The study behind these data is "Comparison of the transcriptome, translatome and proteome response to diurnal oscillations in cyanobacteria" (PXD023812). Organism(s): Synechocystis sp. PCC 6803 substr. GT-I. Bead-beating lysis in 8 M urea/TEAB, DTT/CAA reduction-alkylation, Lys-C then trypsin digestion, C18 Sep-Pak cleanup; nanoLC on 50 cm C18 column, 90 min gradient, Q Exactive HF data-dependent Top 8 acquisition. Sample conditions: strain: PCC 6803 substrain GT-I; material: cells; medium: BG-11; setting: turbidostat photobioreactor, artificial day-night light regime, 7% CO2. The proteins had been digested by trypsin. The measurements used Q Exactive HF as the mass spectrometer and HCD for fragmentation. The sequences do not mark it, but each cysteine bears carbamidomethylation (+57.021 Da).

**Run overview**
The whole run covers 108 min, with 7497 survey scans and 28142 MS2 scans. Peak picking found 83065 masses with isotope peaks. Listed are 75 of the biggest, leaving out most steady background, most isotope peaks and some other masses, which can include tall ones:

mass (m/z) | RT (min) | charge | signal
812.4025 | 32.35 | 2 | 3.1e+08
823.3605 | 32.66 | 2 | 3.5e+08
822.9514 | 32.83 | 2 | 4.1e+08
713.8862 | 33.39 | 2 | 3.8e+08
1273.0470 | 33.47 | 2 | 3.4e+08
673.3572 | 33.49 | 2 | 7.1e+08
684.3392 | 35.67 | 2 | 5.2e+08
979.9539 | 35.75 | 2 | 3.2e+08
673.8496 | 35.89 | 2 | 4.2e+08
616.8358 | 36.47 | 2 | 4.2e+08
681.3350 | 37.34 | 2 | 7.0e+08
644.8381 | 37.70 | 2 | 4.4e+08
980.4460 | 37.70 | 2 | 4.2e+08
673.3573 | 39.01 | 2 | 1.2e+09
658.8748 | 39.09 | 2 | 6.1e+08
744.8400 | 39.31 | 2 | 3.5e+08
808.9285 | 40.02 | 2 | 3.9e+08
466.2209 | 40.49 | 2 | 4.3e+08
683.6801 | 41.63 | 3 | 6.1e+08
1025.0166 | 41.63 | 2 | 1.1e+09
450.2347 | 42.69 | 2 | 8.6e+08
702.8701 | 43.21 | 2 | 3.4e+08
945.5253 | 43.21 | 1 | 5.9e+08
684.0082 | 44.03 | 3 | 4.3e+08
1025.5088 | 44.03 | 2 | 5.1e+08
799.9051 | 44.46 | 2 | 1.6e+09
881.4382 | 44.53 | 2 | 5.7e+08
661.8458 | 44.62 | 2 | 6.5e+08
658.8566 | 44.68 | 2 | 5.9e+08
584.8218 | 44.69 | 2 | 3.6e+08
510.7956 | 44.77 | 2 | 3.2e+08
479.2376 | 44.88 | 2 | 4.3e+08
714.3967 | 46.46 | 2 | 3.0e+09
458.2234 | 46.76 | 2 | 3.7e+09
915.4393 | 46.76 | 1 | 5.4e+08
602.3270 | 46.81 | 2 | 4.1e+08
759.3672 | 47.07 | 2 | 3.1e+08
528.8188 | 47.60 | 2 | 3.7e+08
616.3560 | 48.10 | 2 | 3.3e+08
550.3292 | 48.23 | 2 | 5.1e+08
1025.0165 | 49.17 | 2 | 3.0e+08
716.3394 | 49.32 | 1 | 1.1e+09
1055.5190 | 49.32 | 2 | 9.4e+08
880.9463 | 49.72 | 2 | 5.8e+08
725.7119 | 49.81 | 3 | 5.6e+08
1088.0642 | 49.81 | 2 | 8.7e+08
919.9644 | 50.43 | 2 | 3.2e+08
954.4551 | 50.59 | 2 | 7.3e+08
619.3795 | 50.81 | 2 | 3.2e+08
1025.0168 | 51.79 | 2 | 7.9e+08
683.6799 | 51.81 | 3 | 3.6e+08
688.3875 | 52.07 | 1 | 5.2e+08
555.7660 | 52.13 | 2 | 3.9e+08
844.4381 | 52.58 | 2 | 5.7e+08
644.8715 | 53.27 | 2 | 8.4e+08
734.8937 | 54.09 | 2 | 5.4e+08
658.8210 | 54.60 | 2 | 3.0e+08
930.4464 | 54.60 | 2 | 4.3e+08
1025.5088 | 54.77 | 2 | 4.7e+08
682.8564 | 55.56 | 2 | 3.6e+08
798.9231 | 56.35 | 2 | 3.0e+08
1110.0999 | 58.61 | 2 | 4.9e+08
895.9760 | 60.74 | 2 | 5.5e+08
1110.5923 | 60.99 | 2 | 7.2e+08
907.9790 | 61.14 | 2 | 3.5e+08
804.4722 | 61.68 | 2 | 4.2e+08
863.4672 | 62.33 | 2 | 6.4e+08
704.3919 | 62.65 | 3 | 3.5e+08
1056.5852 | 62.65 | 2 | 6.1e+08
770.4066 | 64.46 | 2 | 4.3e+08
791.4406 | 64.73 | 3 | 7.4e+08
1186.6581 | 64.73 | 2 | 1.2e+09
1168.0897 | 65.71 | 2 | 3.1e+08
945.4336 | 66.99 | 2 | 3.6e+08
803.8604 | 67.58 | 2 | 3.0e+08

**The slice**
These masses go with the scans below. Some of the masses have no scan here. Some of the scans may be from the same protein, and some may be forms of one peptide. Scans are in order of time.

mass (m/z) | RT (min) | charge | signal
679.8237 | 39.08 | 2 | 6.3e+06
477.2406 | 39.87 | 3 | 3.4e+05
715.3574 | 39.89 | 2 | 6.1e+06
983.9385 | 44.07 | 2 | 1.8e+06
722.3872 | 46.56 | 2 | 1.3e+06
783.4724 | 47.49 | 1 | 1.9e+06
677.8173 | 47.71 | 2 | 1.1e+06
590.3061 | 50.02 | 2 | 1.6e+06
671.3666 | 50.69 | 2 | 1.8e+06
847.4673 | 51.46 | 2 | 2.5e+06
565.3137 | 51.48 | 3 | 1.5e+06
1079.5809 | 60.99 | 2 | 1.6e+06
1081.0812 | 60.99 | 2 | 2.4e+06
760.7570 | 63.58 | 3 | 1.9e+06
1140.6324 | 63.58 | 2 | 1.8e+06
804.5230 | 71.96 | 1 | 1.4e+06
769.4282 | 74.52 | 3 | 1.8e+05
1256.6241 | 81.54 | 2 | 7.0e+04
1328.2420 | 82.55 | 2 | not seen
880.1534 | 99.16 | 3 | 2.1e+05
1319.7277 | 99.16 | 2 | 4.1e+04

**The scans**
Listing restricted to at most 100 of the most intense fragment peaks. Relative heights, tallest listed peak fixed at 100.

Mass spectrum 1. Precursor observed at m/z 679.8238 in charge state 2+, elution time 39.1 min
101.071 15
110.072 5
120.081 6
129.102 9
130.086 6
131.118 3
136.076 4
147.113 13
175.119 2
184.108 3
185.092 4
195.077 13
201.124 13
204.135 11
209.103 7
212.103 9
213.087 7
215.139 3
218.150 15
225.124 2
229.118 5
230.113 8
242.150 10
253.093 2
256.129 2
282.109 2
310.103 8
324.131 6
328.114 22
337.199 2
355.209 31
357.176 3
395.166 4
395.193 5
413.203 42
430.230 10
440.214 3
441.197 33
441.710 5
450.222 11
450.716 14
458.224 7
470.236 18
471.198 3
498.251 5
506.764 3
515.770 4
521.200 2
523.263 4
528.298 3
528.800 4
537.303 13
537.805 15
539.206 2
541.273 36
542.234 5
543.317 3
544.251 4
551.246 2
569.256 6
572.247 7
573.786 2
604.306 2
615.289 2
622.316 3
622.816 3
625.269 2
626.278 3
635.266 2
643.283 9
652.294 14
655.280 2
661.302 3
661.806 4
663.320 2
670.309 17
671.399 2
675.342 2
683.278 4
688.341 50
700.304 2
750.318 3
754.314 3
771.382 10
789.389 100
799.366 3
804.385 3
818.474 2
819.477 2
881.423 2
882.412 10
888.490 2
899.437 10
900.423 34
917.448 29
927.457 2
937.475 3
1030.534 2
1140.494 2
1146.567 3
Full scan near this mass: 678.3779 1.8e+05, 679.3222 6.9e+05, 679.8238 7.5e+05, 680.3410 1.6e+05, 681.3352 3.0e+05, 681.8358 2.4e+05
Leading candidate: no reliable match

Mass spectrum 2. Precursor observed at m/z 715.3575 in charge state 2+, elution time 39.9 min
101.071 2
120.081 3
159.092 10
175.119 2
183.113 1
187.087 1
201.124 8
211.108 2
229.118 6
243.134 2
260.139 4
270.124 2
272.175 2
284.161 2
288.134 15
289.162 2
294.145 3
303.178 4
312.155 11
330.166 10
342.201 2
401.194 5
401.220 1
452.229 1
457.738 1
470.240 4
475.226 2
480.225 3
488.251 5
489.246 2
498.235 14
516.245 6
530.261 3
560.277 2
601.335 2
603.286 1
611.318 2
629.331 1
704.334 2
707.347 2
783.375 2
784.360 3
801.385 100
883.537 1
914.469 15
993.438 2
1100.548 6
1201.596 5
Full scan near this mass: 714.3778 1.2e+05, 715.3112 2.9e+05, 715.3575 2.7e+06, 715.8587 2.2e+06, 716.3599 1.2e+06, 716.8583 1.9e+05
Leading candidate: EVTWIPTQGENR (confident)
Fragment annotation: 801.385: y7 | 914.469: y8 | 288.134: int TW | 498.235: b4-H2O | 312.155: b3-H2O | 330.166: b3 | 159.092: imm(W) | 201.124: a2 | 1100.548: y9 | 516.245: b4 | 229.118: b2 | 1201.596: y10 | 488.251: a4 | 401.194: y7^2+ | 260.139: int TW-CO | 784.360: y7-NH3 | 475.226: y4 | 211.108: b2-H2O | 783.375: y7-H2O | 289.162: y2 | 175.119: y1 | 601.335: a5 | 704.334: y6 | 101.071: imm(Q) | 611.318: b5-H2O | 270.124: int TW-H2O | 401.220: int TWI | 457.738: y8^2+ | 629.331: b5 | 603.286: y5

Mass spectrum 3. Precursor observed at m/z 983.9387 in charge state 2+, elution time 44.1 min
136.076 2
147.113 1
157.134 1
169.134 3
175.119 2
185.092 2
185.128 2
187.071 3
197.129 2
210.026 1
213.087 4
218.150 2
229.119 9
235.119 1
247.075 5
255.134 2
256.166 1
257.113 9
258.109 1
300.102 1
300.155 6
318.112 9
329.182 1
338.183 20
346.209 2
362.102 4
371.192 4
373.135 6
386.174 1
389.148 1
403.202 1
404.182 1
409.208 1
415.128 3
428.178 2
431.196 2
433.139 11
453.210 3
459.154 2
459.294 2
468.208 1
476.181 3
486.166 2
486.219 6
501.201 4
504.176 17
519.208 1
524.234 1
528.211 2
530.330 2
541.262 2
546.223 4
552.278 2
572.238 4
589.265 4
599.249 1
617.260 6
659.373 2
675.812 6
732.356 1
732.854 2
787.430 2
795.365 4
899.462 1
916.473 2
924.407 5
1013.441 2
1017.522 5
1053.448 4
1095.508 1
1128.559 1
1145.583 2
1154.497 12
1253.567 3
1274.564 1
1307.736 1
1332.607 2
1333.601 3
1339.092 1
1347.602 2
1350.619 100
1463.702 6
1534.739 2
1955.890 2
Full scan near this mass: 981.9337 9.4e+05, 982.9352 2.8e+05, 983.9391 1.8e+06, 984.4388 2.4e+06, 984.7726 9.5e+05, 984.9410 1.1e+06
Leading candidate: ADMDALPVTEENEVDYR (confident)
Fragment annotation: 1350.619: y11 | 338.183: y2 | 504.176: b5 | 1154.497: y9 | 433.139: b4 | 318.112: b3 | 229.119: int EV | 300.155: int DAL | 617.260: b6 | 373.135: int EEN | 1463.702: y12 | 675.812: y11^2+ | 924.407: y7 | 247.075: int DM | 589.265: a6 | 1053.448: y8 | 362.102: int DMD | 795.365: y6 | 187.071: b2 | 1253.567: y10 | 1333.601: y11-NH3 | 476.181: a5 | 453.210: y3 | 169.134: int PV-CO | 415.128: b4-H2O | 175.119: y1 | 185.128: int AL | 431.196: int MDAL | 1332.607: y11-H2O | 197.129: int PV | 1534.739: y13 | 486.166: b5-H2O | 552.278: y4 | 136.076: imm(Y) | 732.854: y12^2+ isotope | 599.249: b6-H2O | 157.134: int AL-CO | 732.356: y12^2+ | 300.102: b3-H2O

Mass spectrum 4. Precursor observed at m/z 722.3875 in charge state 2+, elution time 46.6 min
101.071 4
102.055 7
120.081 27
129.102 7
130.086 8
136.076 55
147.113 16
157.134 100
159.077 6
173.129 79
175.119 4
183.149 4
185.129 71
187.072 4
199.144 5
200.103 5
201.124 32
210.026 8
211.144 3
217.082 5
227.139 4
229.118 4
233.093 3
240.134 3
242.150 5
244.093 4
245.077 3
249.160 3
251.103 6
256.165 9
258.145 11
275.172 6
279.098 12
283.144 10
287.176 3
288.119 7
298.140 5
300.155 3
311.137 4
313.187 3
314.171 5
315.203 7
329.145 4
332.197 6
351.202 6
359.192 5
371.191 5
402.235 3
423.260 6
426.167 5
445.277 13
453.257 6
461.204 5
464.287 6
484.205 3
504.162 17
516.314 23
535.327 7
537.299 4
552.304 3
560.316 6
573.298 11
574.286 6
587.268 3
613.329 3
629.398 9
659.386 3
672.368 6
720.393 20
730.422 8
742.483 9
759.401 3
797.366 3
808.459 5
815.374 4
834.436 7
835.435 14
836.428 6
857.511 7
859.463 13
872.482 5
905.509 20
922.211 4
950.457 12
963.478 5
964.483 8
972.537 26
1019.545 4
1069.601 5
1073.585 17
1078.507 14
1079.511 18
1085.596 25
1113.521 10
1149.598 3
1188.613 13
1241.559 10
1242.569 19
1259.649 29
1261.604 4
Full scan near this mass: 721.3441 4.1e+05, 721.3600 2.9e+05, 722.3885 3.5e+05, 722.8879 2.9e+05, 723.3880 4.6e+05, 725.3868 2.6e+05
Leading candidate: AIADTN[Deamidated]DLIAGLQK (confident)
Fragment annotation: 157.134: a2 | 185.129: b2 | 1259.649: y12 | 972.537: y9 | 516.314: y5 | 1073.585: y10 | 147.113: y1 | 1188.613: y11 | 445.277: y4 | 258.145: y2-NH3 | 742.483: y7 | 629.398: y6 | 256.165: b3 | 130.086: y1-NH3 | 857.511: y8 | 129.102: y1-H2O | 288.119: int ADT | 275.172: y2 | 371.191: b4 | 242.150: int IAG | 101.071: imm(Q) | 537.299: y10^2+ | 815.374: b8 | 797.366: b8-H2O | 300.155: int IAD | 587.268: b6

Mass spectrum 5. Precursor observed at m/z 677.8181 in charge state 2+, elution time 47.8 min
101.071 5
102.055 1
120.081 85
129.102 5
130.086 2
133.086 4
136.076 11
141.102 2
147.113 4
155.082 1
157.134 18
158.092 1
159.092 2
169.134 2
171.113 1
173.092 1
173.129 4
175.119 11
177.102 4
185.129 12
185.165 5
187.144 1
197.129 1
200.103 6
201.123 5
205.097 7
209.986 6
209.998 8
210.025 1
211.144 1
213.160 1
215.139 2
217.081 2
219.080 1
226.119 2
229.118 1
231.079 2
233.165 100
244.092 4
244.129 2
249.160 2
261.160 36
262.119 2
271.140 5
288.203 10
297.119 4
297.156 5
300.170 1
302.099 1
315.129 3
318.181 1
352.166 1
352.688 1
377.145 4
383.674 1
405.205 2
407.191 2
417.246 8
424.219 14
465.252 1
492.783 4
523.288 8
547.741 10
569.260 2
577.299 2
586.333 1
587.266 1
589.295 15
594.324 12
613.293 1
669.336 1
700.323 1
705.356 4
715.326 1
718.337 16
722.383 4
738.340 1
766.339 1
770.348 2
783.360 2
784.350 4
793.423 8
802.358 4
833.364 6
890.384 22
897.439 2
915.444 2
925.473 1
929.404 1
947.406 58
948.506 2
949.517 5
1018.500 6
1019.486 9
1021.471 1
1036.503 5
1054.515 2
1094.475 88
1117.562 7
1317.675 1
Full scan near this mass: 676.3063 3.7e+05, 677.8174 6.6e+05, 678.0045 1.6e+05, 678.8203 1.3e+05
Leading candidate: FIFGGDEGDELR (confident)
Fragment annotation: 233.165: a2 | 1094.475: y10 | 120.081: imm(F) | 947.406: y9 | 261.160: b2 | 890.384: y8 | 718.337: y6 | 589.295: y5 | 175.119: y1 | 288.203: y2 | 547.741: y10^2+ | 417.246: y3 | 205.097: int FG | 833.364: y7 | 177.102: int FG-CO | 377.145: int FGGD | 262.119: int FGG | 766.339: b7 | 700.323: y6-H2O | 302.099: int GDE | 318.181: int IFG | 929.404: y9-H2O | 158.092: y1-NH3 | 102.055: imm(E) | 465.252: b4

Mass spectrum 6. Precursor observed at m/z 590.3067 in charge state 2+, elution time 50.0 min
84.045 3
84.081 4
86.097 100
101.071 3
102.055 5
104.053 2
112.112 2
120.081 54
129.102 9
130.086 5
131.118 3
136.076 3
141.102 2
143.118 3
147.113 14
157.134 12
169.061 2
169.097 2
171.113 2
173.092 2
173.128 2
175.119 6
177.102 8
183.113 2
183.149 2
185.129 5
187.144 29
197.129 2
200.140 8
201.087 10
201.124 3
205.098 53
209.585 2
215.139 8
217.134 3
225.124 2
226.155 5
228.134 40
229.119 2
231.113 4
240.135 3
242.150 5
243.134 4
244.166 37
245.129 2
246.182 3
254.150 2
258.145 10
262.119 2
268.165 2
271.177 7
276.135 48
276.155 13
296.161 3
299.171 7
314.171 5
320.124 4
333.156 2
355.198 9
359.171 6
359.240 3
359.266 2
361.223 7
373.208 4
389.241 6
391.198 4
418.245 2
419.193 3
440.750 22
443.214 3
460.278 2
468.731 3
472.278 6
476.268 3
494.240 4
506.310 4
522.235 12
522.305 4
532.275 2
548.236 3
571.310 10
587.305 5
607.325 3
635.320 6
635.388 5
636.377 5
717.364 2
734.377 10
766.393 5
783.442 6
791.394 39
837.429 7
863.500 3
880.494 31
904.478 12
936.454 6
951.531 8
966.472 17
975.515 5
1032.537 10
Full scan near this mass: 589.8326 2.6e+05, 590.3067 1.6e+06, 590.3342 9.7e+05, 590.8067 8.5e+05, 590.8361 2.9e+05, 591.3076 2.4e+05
Leading candidate: FGALGFDVEPK (confident)
Fragment annotation: 86.097: imm(L/I) | 120.081: imm(F) | 205.098: b2 | 276.135: b3 | 791.394: y7 | 244.166: y2 | 147.113: y1 | 904.478: y8 | 157.134: int AL-CO | 1032.537: y10 | 734.377: y6 | 129.102: y1-H2O | 355.198: y3-H2O | 177.102: a2 | 299.171: int GALG | 936.454: b9 | 472.278: y4 | 102.055: imm(E) | 185.129: int AL | 975.515: y9 | 226.155: y2-H2O | 242.150: int GAL | 587.305: y5 | 130.086: y1-NH3 | 84.081: imm(K-NH3) | 320.124: int GFD | 373.208: y3 | 419.193: int GFDV | 84.045: imm(E-H2O) | 143.118: int LG-CO | 201.124: int VE-CO | 171.113: int LG | 229.119: int VE

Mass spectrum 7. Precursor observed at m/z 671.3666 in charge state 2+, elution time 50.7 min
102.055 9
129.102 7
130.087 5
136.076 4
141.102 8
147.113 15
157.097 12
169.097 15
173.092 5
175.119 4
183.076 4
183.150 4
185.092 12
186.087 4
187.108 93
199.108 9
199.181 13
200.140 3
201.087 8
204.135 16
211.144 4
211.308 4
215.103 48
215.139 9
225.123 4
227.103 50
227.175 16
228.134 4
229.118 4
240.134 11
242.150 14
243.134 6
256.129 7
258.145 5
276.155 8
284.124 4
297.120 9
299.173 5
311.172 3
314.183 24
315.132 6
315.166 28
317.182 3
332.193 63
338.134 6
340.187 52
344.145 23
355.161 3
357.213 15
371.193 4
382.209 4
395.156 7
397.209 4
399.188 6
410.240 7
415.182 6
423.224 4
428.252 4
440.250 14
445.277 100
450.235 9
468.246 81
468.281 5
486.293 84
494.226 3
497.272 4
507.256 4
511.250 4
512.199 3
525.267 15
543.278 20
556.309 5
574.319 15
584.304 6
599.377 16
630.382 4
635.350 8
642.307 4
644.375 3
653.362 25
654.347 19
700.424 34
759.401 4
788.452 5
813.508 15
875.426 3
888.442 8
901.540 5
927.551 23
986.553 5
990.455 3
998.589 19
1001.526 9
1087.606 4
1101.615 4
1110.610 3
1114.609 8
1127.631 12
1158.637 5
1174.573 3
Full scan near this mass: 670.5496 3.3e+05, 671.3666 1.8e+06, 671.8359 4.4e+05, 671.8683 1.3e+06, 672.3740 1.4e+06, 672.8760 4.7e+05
Leading candidate: DVEANLTLPLEK (confident)
Fragment annotation: 187.108: a2 | 486.293: y4 | 340.187: int PLE | 215.103: b2 | 700.424: y6 | 344.145: b3 | 927.551: y8 | 998.589: y9 | 599.377: y5 | 813.508: y7 | 147.113: y1 | 1127.631: y10 | 297.120: int EAN-H2O | 102.055: imm(E) | 276.155: y2 | 129.102: y1-H2O | 315.132: int EAN | 415.182: b4 | 258.145: y2-H2O | 299.173: int ANL | 130.087: y1-NH3 | 468.281: y4-H2O | 642.307: b6 | 512.199: b5-NH3 | 1110.610: y10-NH3

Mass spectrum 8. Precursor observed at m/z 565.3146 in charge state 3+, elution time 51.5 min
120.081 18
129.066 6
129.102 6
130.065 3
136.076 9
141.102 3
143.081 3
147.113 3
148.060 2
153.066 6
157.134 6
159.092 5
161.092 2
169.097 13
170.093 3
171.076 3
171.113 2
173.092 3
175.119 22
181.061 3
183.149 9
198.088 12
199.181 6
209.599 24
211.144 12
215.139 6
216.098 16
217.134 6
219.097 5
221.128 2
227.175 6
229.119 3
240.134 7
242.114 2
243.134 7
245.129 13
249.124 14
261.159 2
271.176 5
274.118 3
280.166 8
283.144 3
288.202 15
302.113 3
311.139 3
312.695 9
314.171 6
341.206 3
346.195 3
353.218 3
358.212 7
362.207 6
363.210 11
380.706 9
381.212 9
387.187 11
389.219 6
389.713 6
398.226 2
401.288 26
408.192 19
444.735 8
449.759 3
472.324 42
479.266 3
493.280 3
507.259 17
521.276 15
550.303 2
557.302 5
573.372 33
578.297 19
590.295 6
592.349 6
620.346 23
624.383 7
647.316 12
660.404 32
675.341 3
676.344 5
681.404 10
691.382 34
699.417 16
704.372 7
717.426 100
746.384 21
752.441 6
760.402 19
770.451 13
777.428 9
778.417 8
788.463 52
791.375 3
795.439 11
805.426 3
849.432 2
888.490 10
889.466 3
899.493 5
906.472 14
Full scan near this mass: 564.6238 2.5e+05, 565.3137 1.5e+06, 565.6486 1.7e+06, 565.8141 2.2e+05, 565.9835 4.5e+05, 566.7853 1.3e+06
Leading candidate: LPFYVASQAGSTALIR (confident)
Fragment annotation: 717.426: y7 | 788.463: y8 | 472.324: y4 | 691.382: b6 | 573.372: y5 | 660.404: y6 | 401.288: y3 | 620.346: b5 | 175.119: y1 | 408.192: int PFY | 760.402: b7-H2O | 578.297: int PFYVA | 120.081: imm(F) | 507.259: int PFYV | 216.098: int SQ | 699.417: y7-H2O | 521.276: b4 | 288.202: y2 | 906.472: b8 | 245.129: int PF | 770.451: y8-H2O | 198.088: int SQ-H2O | 211.144: b2 | 136.076: imm(Y) | 183.149: a2 | 778.417: b7 | 358.212: b3 | 227.175: int LI | 217.134: int PF-CO | 129.066: int AG | 592.349: a5 | 199.181: int LI-CO | 899.493: y9-NH3 | 271.176: y2-NH3 | 311.139: int FY | 493.280: y10-H2O^2+ | 449.759: y9-H2O^2+ | 173.092: int TA | 283.144: int FY-CO | 171.113: int VA

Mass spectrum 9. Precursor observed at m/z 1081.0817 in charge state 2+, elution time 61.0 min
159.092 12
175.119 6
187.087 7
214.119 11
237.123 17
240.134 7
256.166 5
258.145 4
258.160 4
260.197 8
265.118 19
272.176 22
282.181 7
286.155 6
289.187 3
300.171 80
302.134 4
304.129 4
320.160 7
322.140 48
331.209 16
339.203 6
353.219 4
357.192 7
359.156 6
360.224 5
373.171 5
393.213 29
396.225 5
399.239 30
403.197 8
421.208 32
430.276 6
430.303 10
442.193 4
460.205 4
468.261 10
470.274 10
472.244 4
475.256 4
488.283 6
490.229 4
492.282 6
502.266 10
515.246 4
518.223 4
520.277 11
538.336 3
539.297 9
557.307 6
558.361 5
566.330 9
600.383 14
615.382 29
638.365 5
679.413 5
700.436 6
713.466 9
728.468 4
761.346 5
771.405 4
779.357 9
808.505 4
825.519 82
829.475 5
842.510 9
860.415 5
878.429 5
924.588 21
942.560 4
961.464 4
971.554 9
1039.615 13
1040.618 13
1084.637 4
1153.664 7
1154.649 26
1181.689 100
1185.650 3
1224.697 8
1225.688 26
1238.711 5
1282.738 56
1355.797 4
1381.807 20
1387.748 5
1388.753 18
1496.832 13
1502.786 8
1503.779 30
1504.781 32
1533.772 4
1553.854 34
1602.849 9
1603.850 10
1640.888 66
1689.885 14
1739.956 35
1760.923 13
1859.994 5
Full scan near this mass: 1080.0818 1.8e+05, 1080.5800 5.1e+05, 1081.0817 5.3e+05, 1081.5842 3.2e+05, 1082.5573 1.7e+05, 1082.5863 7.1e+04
Leading candidate: LWVASVDYAN[Deamidated]DVPIGQGILK selected as M+2 (fairly confident)
Fragment annotation: 825.519: y8 | 300.171: b2 | 1504.781: y14 isotope | 399.239: b3 | 1503.779: y14 | 615.382: y6 | 1154.649: y11 | 1225.688: y12 | 272.176: a2 | 924.588: y9 | 1388.753: y13 | 1689.885: y16 | 1040.618: y10 isotope | 1039.615: y10 | 1760.923: y17 | 159.092: imm(W) | 430.303: y4 | 470.274: b4 | 1603.850: y15 isotope | 566.330: int PIGQGI | 1602.849: y15 | 539.297: b5-H2O | 260.197: y2 | 357.192: int WVA | 240.134: int VAS-H2O | 557.307: b5 | 638.365: b6-H2O | 373.171: int ASVD | 396.225: int PIGQ | 558.361: y5 | 1859.994: y18 | 258.145: int VAS | 771.405: b7 | 302.134: int SVD | 728.468: y7

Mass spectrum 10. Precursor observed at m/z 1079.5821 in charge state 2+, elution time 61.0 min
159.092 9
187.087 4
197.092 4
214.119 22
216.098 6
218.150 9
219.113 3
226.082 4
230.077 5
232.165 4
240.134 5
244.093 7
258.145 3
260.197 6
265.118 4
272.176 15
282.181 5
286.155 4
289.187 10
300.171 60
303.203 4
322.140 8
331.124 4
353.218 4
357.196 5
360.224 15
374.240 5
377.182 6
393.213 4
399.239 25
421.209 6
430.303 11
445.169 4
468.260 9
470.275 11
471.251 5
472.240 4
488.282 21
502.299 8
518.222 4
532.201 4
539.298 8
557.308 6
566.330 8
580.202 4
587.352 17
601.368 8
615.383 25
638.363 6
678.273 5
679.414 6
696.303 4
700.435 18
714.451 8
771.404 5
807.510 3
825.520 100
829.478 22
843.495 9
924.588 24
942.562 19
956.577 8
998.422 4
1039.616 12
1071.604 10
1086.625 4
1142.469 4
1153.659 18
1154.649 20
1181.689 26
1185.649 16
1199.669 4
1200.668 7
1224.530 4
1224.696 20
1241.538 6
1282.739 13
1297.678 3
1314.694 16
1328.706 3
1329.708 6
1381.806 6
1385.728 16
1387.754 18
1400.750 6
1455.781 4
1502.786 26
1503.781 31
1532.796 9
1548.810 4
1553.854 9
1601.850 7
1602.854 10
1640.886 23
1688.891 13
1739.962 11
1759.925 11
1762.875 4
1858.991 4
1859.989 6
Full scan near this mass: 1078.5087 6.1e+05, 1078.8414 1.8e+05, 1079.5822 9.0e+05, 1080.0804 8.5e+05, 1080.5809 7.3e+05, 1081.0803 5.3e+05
Leading candidate: LWVASVDYANDVPIGQGILK (confident)
Fragment annotation: 825.520: y8 | 300.171: b2 | 1503.781: y14 isotope | 1502.786: y14 | 399.239: b3 | 615.383: y6 | 924.588: y9 | 1224.696: y12 | 1387.754: y13 | 1153.659: y11 | 272.176: a2 | 1688.891: y16 | 1039.616: y10 | 1759.925: y17 | 470.275: b4 | 430.303: y4 | 1602.854: y15 isotope | 159.092: imm(W) | 539.298: b5-H2O | 566.330: int PIGQGI | 1601.850: y15 | 260.197: y2 | 638.363: b6-H2O | 557.308: b5 | 1859.989: y18 isotope | 240.134: int VAS-H2O | 771.404: b7 | 230.077: int ND | 1858.991: y18 | 286.155: int WV | 258.145: int VAS

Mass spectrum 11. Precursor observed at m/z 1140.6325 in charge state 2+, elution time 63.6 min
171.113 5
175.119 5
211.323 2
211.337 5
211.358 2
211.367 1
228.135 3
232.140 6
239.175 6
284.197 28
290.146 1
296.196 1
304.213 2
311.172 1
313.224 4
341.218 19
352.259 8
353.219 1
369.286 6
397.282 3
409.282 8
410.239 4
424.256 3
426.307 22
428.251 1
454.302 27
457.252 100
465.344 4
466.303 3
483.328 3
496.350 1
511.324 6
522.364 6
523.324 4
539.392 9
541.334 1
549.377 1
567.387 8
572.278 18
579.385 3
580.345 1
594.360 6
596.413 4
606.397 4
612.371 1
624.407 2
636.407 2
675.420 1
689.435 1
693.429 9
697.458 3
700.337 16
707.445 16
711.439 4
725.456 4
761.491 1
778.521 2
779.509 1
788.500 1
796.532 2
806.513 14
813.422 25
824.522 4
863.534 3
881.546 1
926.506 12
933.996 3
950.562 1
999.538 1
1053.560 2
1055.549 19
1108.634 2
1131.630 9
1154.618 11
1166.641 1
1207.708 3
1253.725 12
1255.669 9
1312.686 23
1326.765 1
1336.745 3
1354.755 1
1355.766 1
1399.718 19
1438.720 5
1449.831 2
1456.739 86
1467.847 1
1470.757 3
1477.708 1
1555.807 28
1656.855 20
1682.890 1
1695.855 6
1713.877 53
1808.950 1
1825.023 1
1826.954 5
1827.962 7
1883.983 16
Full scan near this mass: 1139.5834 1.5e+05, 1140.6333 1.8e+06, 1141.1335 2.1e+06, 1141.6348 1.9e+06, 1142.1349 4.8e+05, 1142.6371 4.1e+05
Leading candidate: IGLLGLGTVGSGTVEILQDPQGR (confident)
Fragment annotation: 457.252: y4 | 1456.739: y14 | 1713.877: y17 | 1555.807: y15 | 284.197: b3 | 454.302: b5 | 813.422: y7 | 1312.686: y12 | 426.307: a5 | 1656.855: y16 | 1055.549: y9 | 341.218: int GLLG | 1399.718: y13 | 572.278: y5 | 1883.983: y19 | 700.337: y6 | 707.445: b8-H2O | 806.513: b9-H2O | 926.506: y8 | 1154.618: y10 | 539.392: a6 | 1255.669: y11 | 1131.630: precursor-H2O^2+ | 567.387: b6 | 1827.962: y18 isotope | 1695.855: y17-H2O | 369.286: a4 | 232.140: y2 | 1438.720: y14-H2O | 171.113: b2 | 1826.954: y18 | 175.119: y1 | 606.397: b7-H2O | 725.456: b8 | 824.522: b9 | 596.413: a7 | 697.458: a8 | 228.135: int GLG | 397.282: b4 | 1336.745: b15-H2O | 1207.708: b14-H2O | 863.534: b10-H2O | 796.532: a9 | 1449.831: b16-H2O | 1108.634: b13-H2O | 624.407: b7 | 881.546: b10 | 1326.765: a15 | 549.377: b6-H2O | 950.562: b11-H2O | 1467.847: b16 | 1355.766: b15 isotope | 1808.950: y18-H2O | 1354.755: b15

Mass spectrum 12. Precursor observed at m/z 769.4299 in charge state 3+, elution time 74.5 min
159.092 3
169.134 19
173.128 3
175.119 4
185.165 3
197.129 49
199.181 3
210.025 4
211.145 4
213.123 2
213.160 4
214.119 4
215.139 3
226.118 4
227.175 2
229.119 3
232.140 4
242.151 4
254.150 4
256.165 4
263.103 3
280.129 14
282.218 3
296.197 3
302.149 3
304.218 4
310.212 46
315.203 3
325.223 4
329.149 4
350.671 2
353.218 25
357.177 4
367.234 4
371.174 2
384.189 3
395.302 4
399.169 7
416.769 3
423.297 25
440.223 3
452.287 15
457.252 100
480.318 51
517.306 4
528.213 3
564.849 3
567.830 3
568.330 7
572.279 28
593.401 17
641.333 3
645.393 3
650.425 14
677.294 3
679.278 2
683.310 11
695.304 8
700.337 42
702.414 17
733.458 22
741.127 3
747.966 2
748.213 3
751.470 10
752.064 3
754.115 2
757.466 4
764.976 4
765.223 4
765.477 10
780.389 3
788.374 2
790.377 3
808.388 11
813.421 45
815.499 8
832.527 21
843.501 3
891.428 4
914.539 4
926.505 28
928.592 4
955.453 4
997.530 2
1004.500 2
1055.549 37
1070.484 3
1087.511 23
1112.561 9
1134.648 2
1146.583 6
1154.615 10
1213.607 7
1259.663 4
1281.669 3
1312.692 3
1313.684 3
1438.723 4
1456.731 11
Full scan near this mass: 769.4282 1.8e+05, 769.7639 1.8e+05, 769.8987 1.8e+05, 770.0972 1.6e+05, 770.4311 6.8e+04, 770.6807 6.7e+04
Compared with scan 11, this peptide measures about 26.02 Da heavier. Shared peaks include scan 11's y5, y6, y7, y8, y9, y10, y12 and y14. Moved by the same mass: scan 11's b2 to 197.129, b3 to 310.212, b4 to 423.297, b5 to 480.318, b6 to 593.401.
Leading candidate: [Delta:H(2)C(2)]-IGLLGLGTVGSGTVEILQDPQGR (fairly confident)
Fragment annotation: 457.252: y4 | 480.318: b5 | 197.129: b2 | 310.212: b3 | 813.421: y7 | 700.337: y6 | 1055.549: y9 | 926.505: y8 | 572.279: y5 | 423.297: b4 | 733.458: b8-H2O | 832.527: b9-H2O | 169.134: a2 | 593.401: b6 | 650.425: b7 | 1456.731: y14 | 683.310: y6-NH3 | 1154.615: y10 | 751.470: b8 | 226.118: int PQ | 1438.723: y14-H2O | 357.177: int LQD | 242.151: int LQ | 232.140: y2 | 395.302: a4 | 175.119: y1 | 1313.684: y12 isotope | 199.181: int LL-CO | 440.223: y4-NH3 | 1312.692: y12 | 282.218: a3 | 229.119: int VE | 1134.648: b13-H2O | 227.175: int LL | 350.671: y6^2+

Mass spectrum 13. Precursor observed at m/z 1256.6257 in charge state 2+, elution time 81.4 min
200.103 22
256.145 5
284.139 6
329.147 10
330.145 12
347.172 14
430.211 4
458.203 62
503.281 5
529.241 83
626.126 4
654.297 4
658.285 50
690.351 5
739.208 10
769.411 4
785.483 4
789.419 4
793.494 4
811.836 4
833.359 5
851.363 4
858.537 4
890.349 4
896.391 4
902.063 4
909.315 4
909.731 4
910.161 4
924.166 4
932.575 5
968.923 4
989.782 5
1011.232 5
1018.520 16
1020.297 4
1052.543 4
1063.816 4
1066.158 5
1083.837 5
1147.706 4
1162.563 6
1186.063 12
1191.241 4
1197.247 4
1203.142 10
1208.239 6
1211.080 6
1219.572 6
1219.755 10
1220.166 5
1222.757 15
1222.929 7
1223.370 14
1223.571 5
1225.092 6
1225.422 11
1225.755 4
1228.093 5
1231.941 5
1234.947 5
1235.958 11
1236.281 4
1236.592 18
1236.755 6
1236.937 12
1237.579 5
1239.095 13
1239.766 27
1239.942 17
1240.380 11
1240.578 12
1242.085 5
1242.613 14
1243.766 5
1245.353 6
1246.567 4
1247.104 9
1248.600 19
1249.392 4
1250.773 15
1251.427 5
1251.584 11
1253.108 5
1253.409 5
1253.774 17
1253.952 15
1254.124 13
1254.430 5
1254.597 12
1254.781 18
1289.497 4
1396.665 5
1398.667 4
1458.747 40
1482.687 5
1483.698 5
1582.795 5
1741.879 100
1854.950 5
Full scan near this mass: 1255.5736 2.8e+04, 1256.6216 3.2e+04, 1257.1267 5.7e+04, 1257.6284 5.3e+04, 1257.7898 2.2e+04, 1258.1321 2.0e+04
Leading candidate: [Gln->pyro-Glu]-QFAQAEIPWPETITQVEWDLK (fairly confident)
Fragment annotation: 1741.879: y14 | 529.241: b5 | 458.203: b4 | 658.285: b6 | 1458.747: y12 | 1018.520: y8 | 347.172: int FAQ | 330.145: b3 | 329.147: int QAE | 690.351: y5 | 1854.950: y15 | 789.419: y6 | 430.211: a4

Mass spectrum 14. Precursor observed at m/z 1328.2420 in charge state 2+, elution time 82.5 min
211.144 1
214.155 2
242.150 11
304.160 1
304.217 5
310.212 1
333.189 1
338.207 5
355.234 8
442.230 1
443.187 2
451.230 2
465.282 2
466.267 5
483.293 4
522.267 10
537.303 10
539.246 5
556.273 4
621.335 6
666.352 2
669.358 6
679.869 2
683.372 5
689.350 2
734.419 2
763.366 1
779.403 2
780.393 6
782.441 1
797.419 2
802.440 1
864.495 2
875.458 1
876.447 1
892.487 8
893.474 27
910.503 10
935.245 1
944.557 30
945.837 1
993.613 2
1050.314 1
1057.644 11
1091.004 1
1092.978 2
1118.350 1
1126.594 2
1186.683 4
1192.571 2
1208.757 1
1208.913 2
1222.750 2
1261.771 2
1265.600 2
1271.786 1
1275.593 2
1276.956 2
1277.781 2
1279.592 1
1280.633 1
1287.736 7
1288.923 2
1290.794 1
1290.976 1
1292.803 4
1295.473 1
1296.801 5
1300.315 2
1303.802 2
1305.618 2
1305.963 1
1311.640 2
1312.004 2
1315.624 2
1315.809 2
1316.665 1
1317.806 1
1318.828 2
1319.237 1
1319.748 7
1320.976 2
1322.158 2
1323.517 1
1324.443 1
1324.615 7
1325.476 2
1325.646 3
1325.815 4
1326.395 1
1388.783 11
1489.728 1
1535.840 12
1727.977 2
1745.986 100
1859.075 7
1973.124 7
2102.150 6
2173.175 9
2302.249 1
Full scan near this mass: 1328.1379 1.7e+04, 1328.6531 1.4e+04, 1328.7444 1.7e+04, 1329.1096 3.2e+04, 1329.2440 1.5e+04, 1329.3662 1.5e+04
Leading candidate: QLLQAENLPLFTTEIPLLVAFER (confident)
Fragment annotation: 1745.986: y15 | 944.557: y8 | 893.474: b8-NH3 | 1535.840: y13 | 242.150: b2 | 1388.783: y12 | 1057.644: y9 | 537.303: b5-NH3 | 522.267: y4 | 910.503: b8 | 2173.175: y19 | 355.234: b3 | 892.487: b8-H2O | 1287.736: y11 | 1859.075: y16 | 1973.124: y17 | 2102.150: y18 | 780.393: b7-NH3 | 621.335: y5 | 466.267: b4-NH3 | 683.372: b6 | 338.207: b3-NH3 | 1186.683: y10 | 483.293: b4 | 214.155: a2 | 443.187: int QAEN | 465.282: b4-H2O | 1727.977: y15-H2O | 779.403: b7-H2O | 797.419: b7 | 734.419: y6 | 689.350: int PLFTTE | 451.230: y3 | 864.495: y15-H2O^2+ | 666.352: b6-NH3 | 1319.237: precursor-H2O^2+ | 211.144: int LP | 304.160: y2 | 442.230: int LQAE

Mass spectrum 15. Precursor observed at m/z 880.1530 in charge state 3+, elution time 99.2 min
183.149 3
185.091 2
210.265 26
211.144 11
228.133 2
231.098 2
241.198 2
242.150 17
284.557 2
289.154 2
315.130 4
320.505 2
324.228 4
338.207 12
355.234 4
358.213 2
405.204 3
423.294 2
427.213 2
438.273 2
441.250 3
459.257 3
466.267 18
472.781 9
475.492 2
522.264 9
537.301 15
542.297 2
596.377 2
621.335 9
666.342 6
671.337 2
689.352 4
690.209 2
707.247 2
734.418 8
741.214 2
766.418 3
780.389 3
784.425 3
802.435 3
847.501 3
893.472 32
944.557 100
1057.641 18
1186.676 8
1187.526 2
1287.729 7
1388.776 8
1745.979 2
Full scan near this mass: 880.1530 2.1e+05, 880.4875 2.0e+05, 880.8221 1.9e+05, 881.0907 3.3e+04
Relative to scan 14, this peptide measures about 17.03 Da lighter. Shared peaks include that scan's y5, y6, y8, y9, y10, y11, y12 and y15. Moved by the same mass: scan 14's b3 to 338.207, b4 to 466.267, b6 to 666.342, b7 to 780.389, b8 to 893.472.
Leading candidate: [Gln->pyro-Glu]-QLLQAENLPLFTTEIPLLVAFER (confident)
Fragment annotation: 944.557: y8 | 893.472: b8 | 466.267: b4 | 1057.641: y9 | 242.150: int LQ | 537.301: b5 | 338.207: b3 | 211.144: int LP | 621.335: y5 | 472.781: y8^2+ | 522.264: y4 | 734.418: y6 | 1388.776: y12 | 1186.676: y10 | 1287.729: y11 | 666.342: b6 | 324.228: int LPL | 315.130: int AEN | 355.234: int LLQ | 689.352: int PLFTTE | 847.501: y7 | 183.149: int LP-CO | 780.389: b7 | 459.257: int PLFT | 1745.979: y15 | 358.213: int PLF | 228.133: int NL | 438.273: a4 | 231.098: int TE | 423.294: int PLLV

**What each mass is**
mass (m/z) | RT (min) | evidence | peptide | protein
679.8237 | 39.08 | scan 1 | not assigned | -
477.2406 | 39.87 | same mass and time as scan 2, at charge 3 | EVTWIPTQGENR | ileS
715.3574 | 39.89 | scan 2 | EVTWIPTQGENR | ileS
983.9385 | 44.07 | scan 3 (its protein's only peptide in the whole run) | ADMDALPVTEENEVDYR | ama (rests on one peptide)
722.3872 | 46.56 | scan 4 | AIADTN[Deamidated]DLIAGLQK | Sll1456 protein (P73445)
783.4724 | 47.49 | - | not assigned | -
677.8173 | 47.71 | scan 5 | FIFGGDEGDELR | Photosystem II reaction center Psb28 protein (P73731)
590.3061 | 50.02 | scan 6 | FGALGFDVEPK | Slr1206 protein (P73356)
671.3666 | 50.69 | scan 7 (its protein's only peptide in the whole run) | DVEANLTLPLEK | dnaJ2 (rests on one peptide)
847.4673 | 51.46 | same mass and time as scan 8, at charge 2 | LPFYVASQAGSTALIR | Slr0929 protein (Q55501)
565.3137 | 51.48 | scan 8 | LPFYVASQAGSTALIR | Slr0929 protein (Q55501)
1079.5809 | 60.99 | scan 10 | LWVASVDYANDVPIGQGILK | ileS
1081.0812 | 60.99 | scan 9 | LWVASVDYAN[Deamidated]DVPIGQGILK selected as M+2 | ileS
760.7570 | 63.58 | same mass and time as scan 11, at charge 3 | IGLLGLGTVGSGTVEILQDPQGR | hom
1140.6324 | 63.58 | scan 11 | IGLLGLGTVGSGTVEILQDPQGR | hom
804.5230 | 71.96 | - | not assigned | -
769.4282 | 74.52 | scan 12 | [Delta:H(2)C(2)]-IGLLGLGTVGSGTVEILQDPQGR | hom
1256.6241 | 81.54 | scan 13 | [Gln->pyro-Glu]-QFAQAEIPWPETITQVEWDLK | Slr1206 protein (P73356)
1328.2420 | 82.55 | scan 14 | QLLQAENLPLFTTEIPLLVAFER | Slr0929 protein (Q55501)
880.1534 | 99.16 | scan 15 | [Gln->pyro-Glu]-QLLQAENLPLFTTEIPLLVAFER | Slr0929 protein (Q55501)
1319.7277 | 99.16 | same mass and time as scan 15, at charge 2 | [Gln->pyro-Glu]-QLLQAENLPLFTTEIPLLVAFER | Slr0929 protein (Q55501)

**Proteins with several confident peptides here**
- Scans 2, 9 and 10: 2 peptides of Isoleucine--tRNA ligase (ileS, P73505). These scans cover residues 446-457 and 645-664 of its 988 residues.
- Scans 6 and 13: 2 peptides of Slr1206 protein (slr1206, P73356). These scans cover residues 45-55 and 108-128 of its 211 residues.
- Scans 8, 14 and 15: 2 peptides of Slr0929 protein (slr0929, Q55501). These scans cover residues 51-66 and 141-163 of its 195 residues.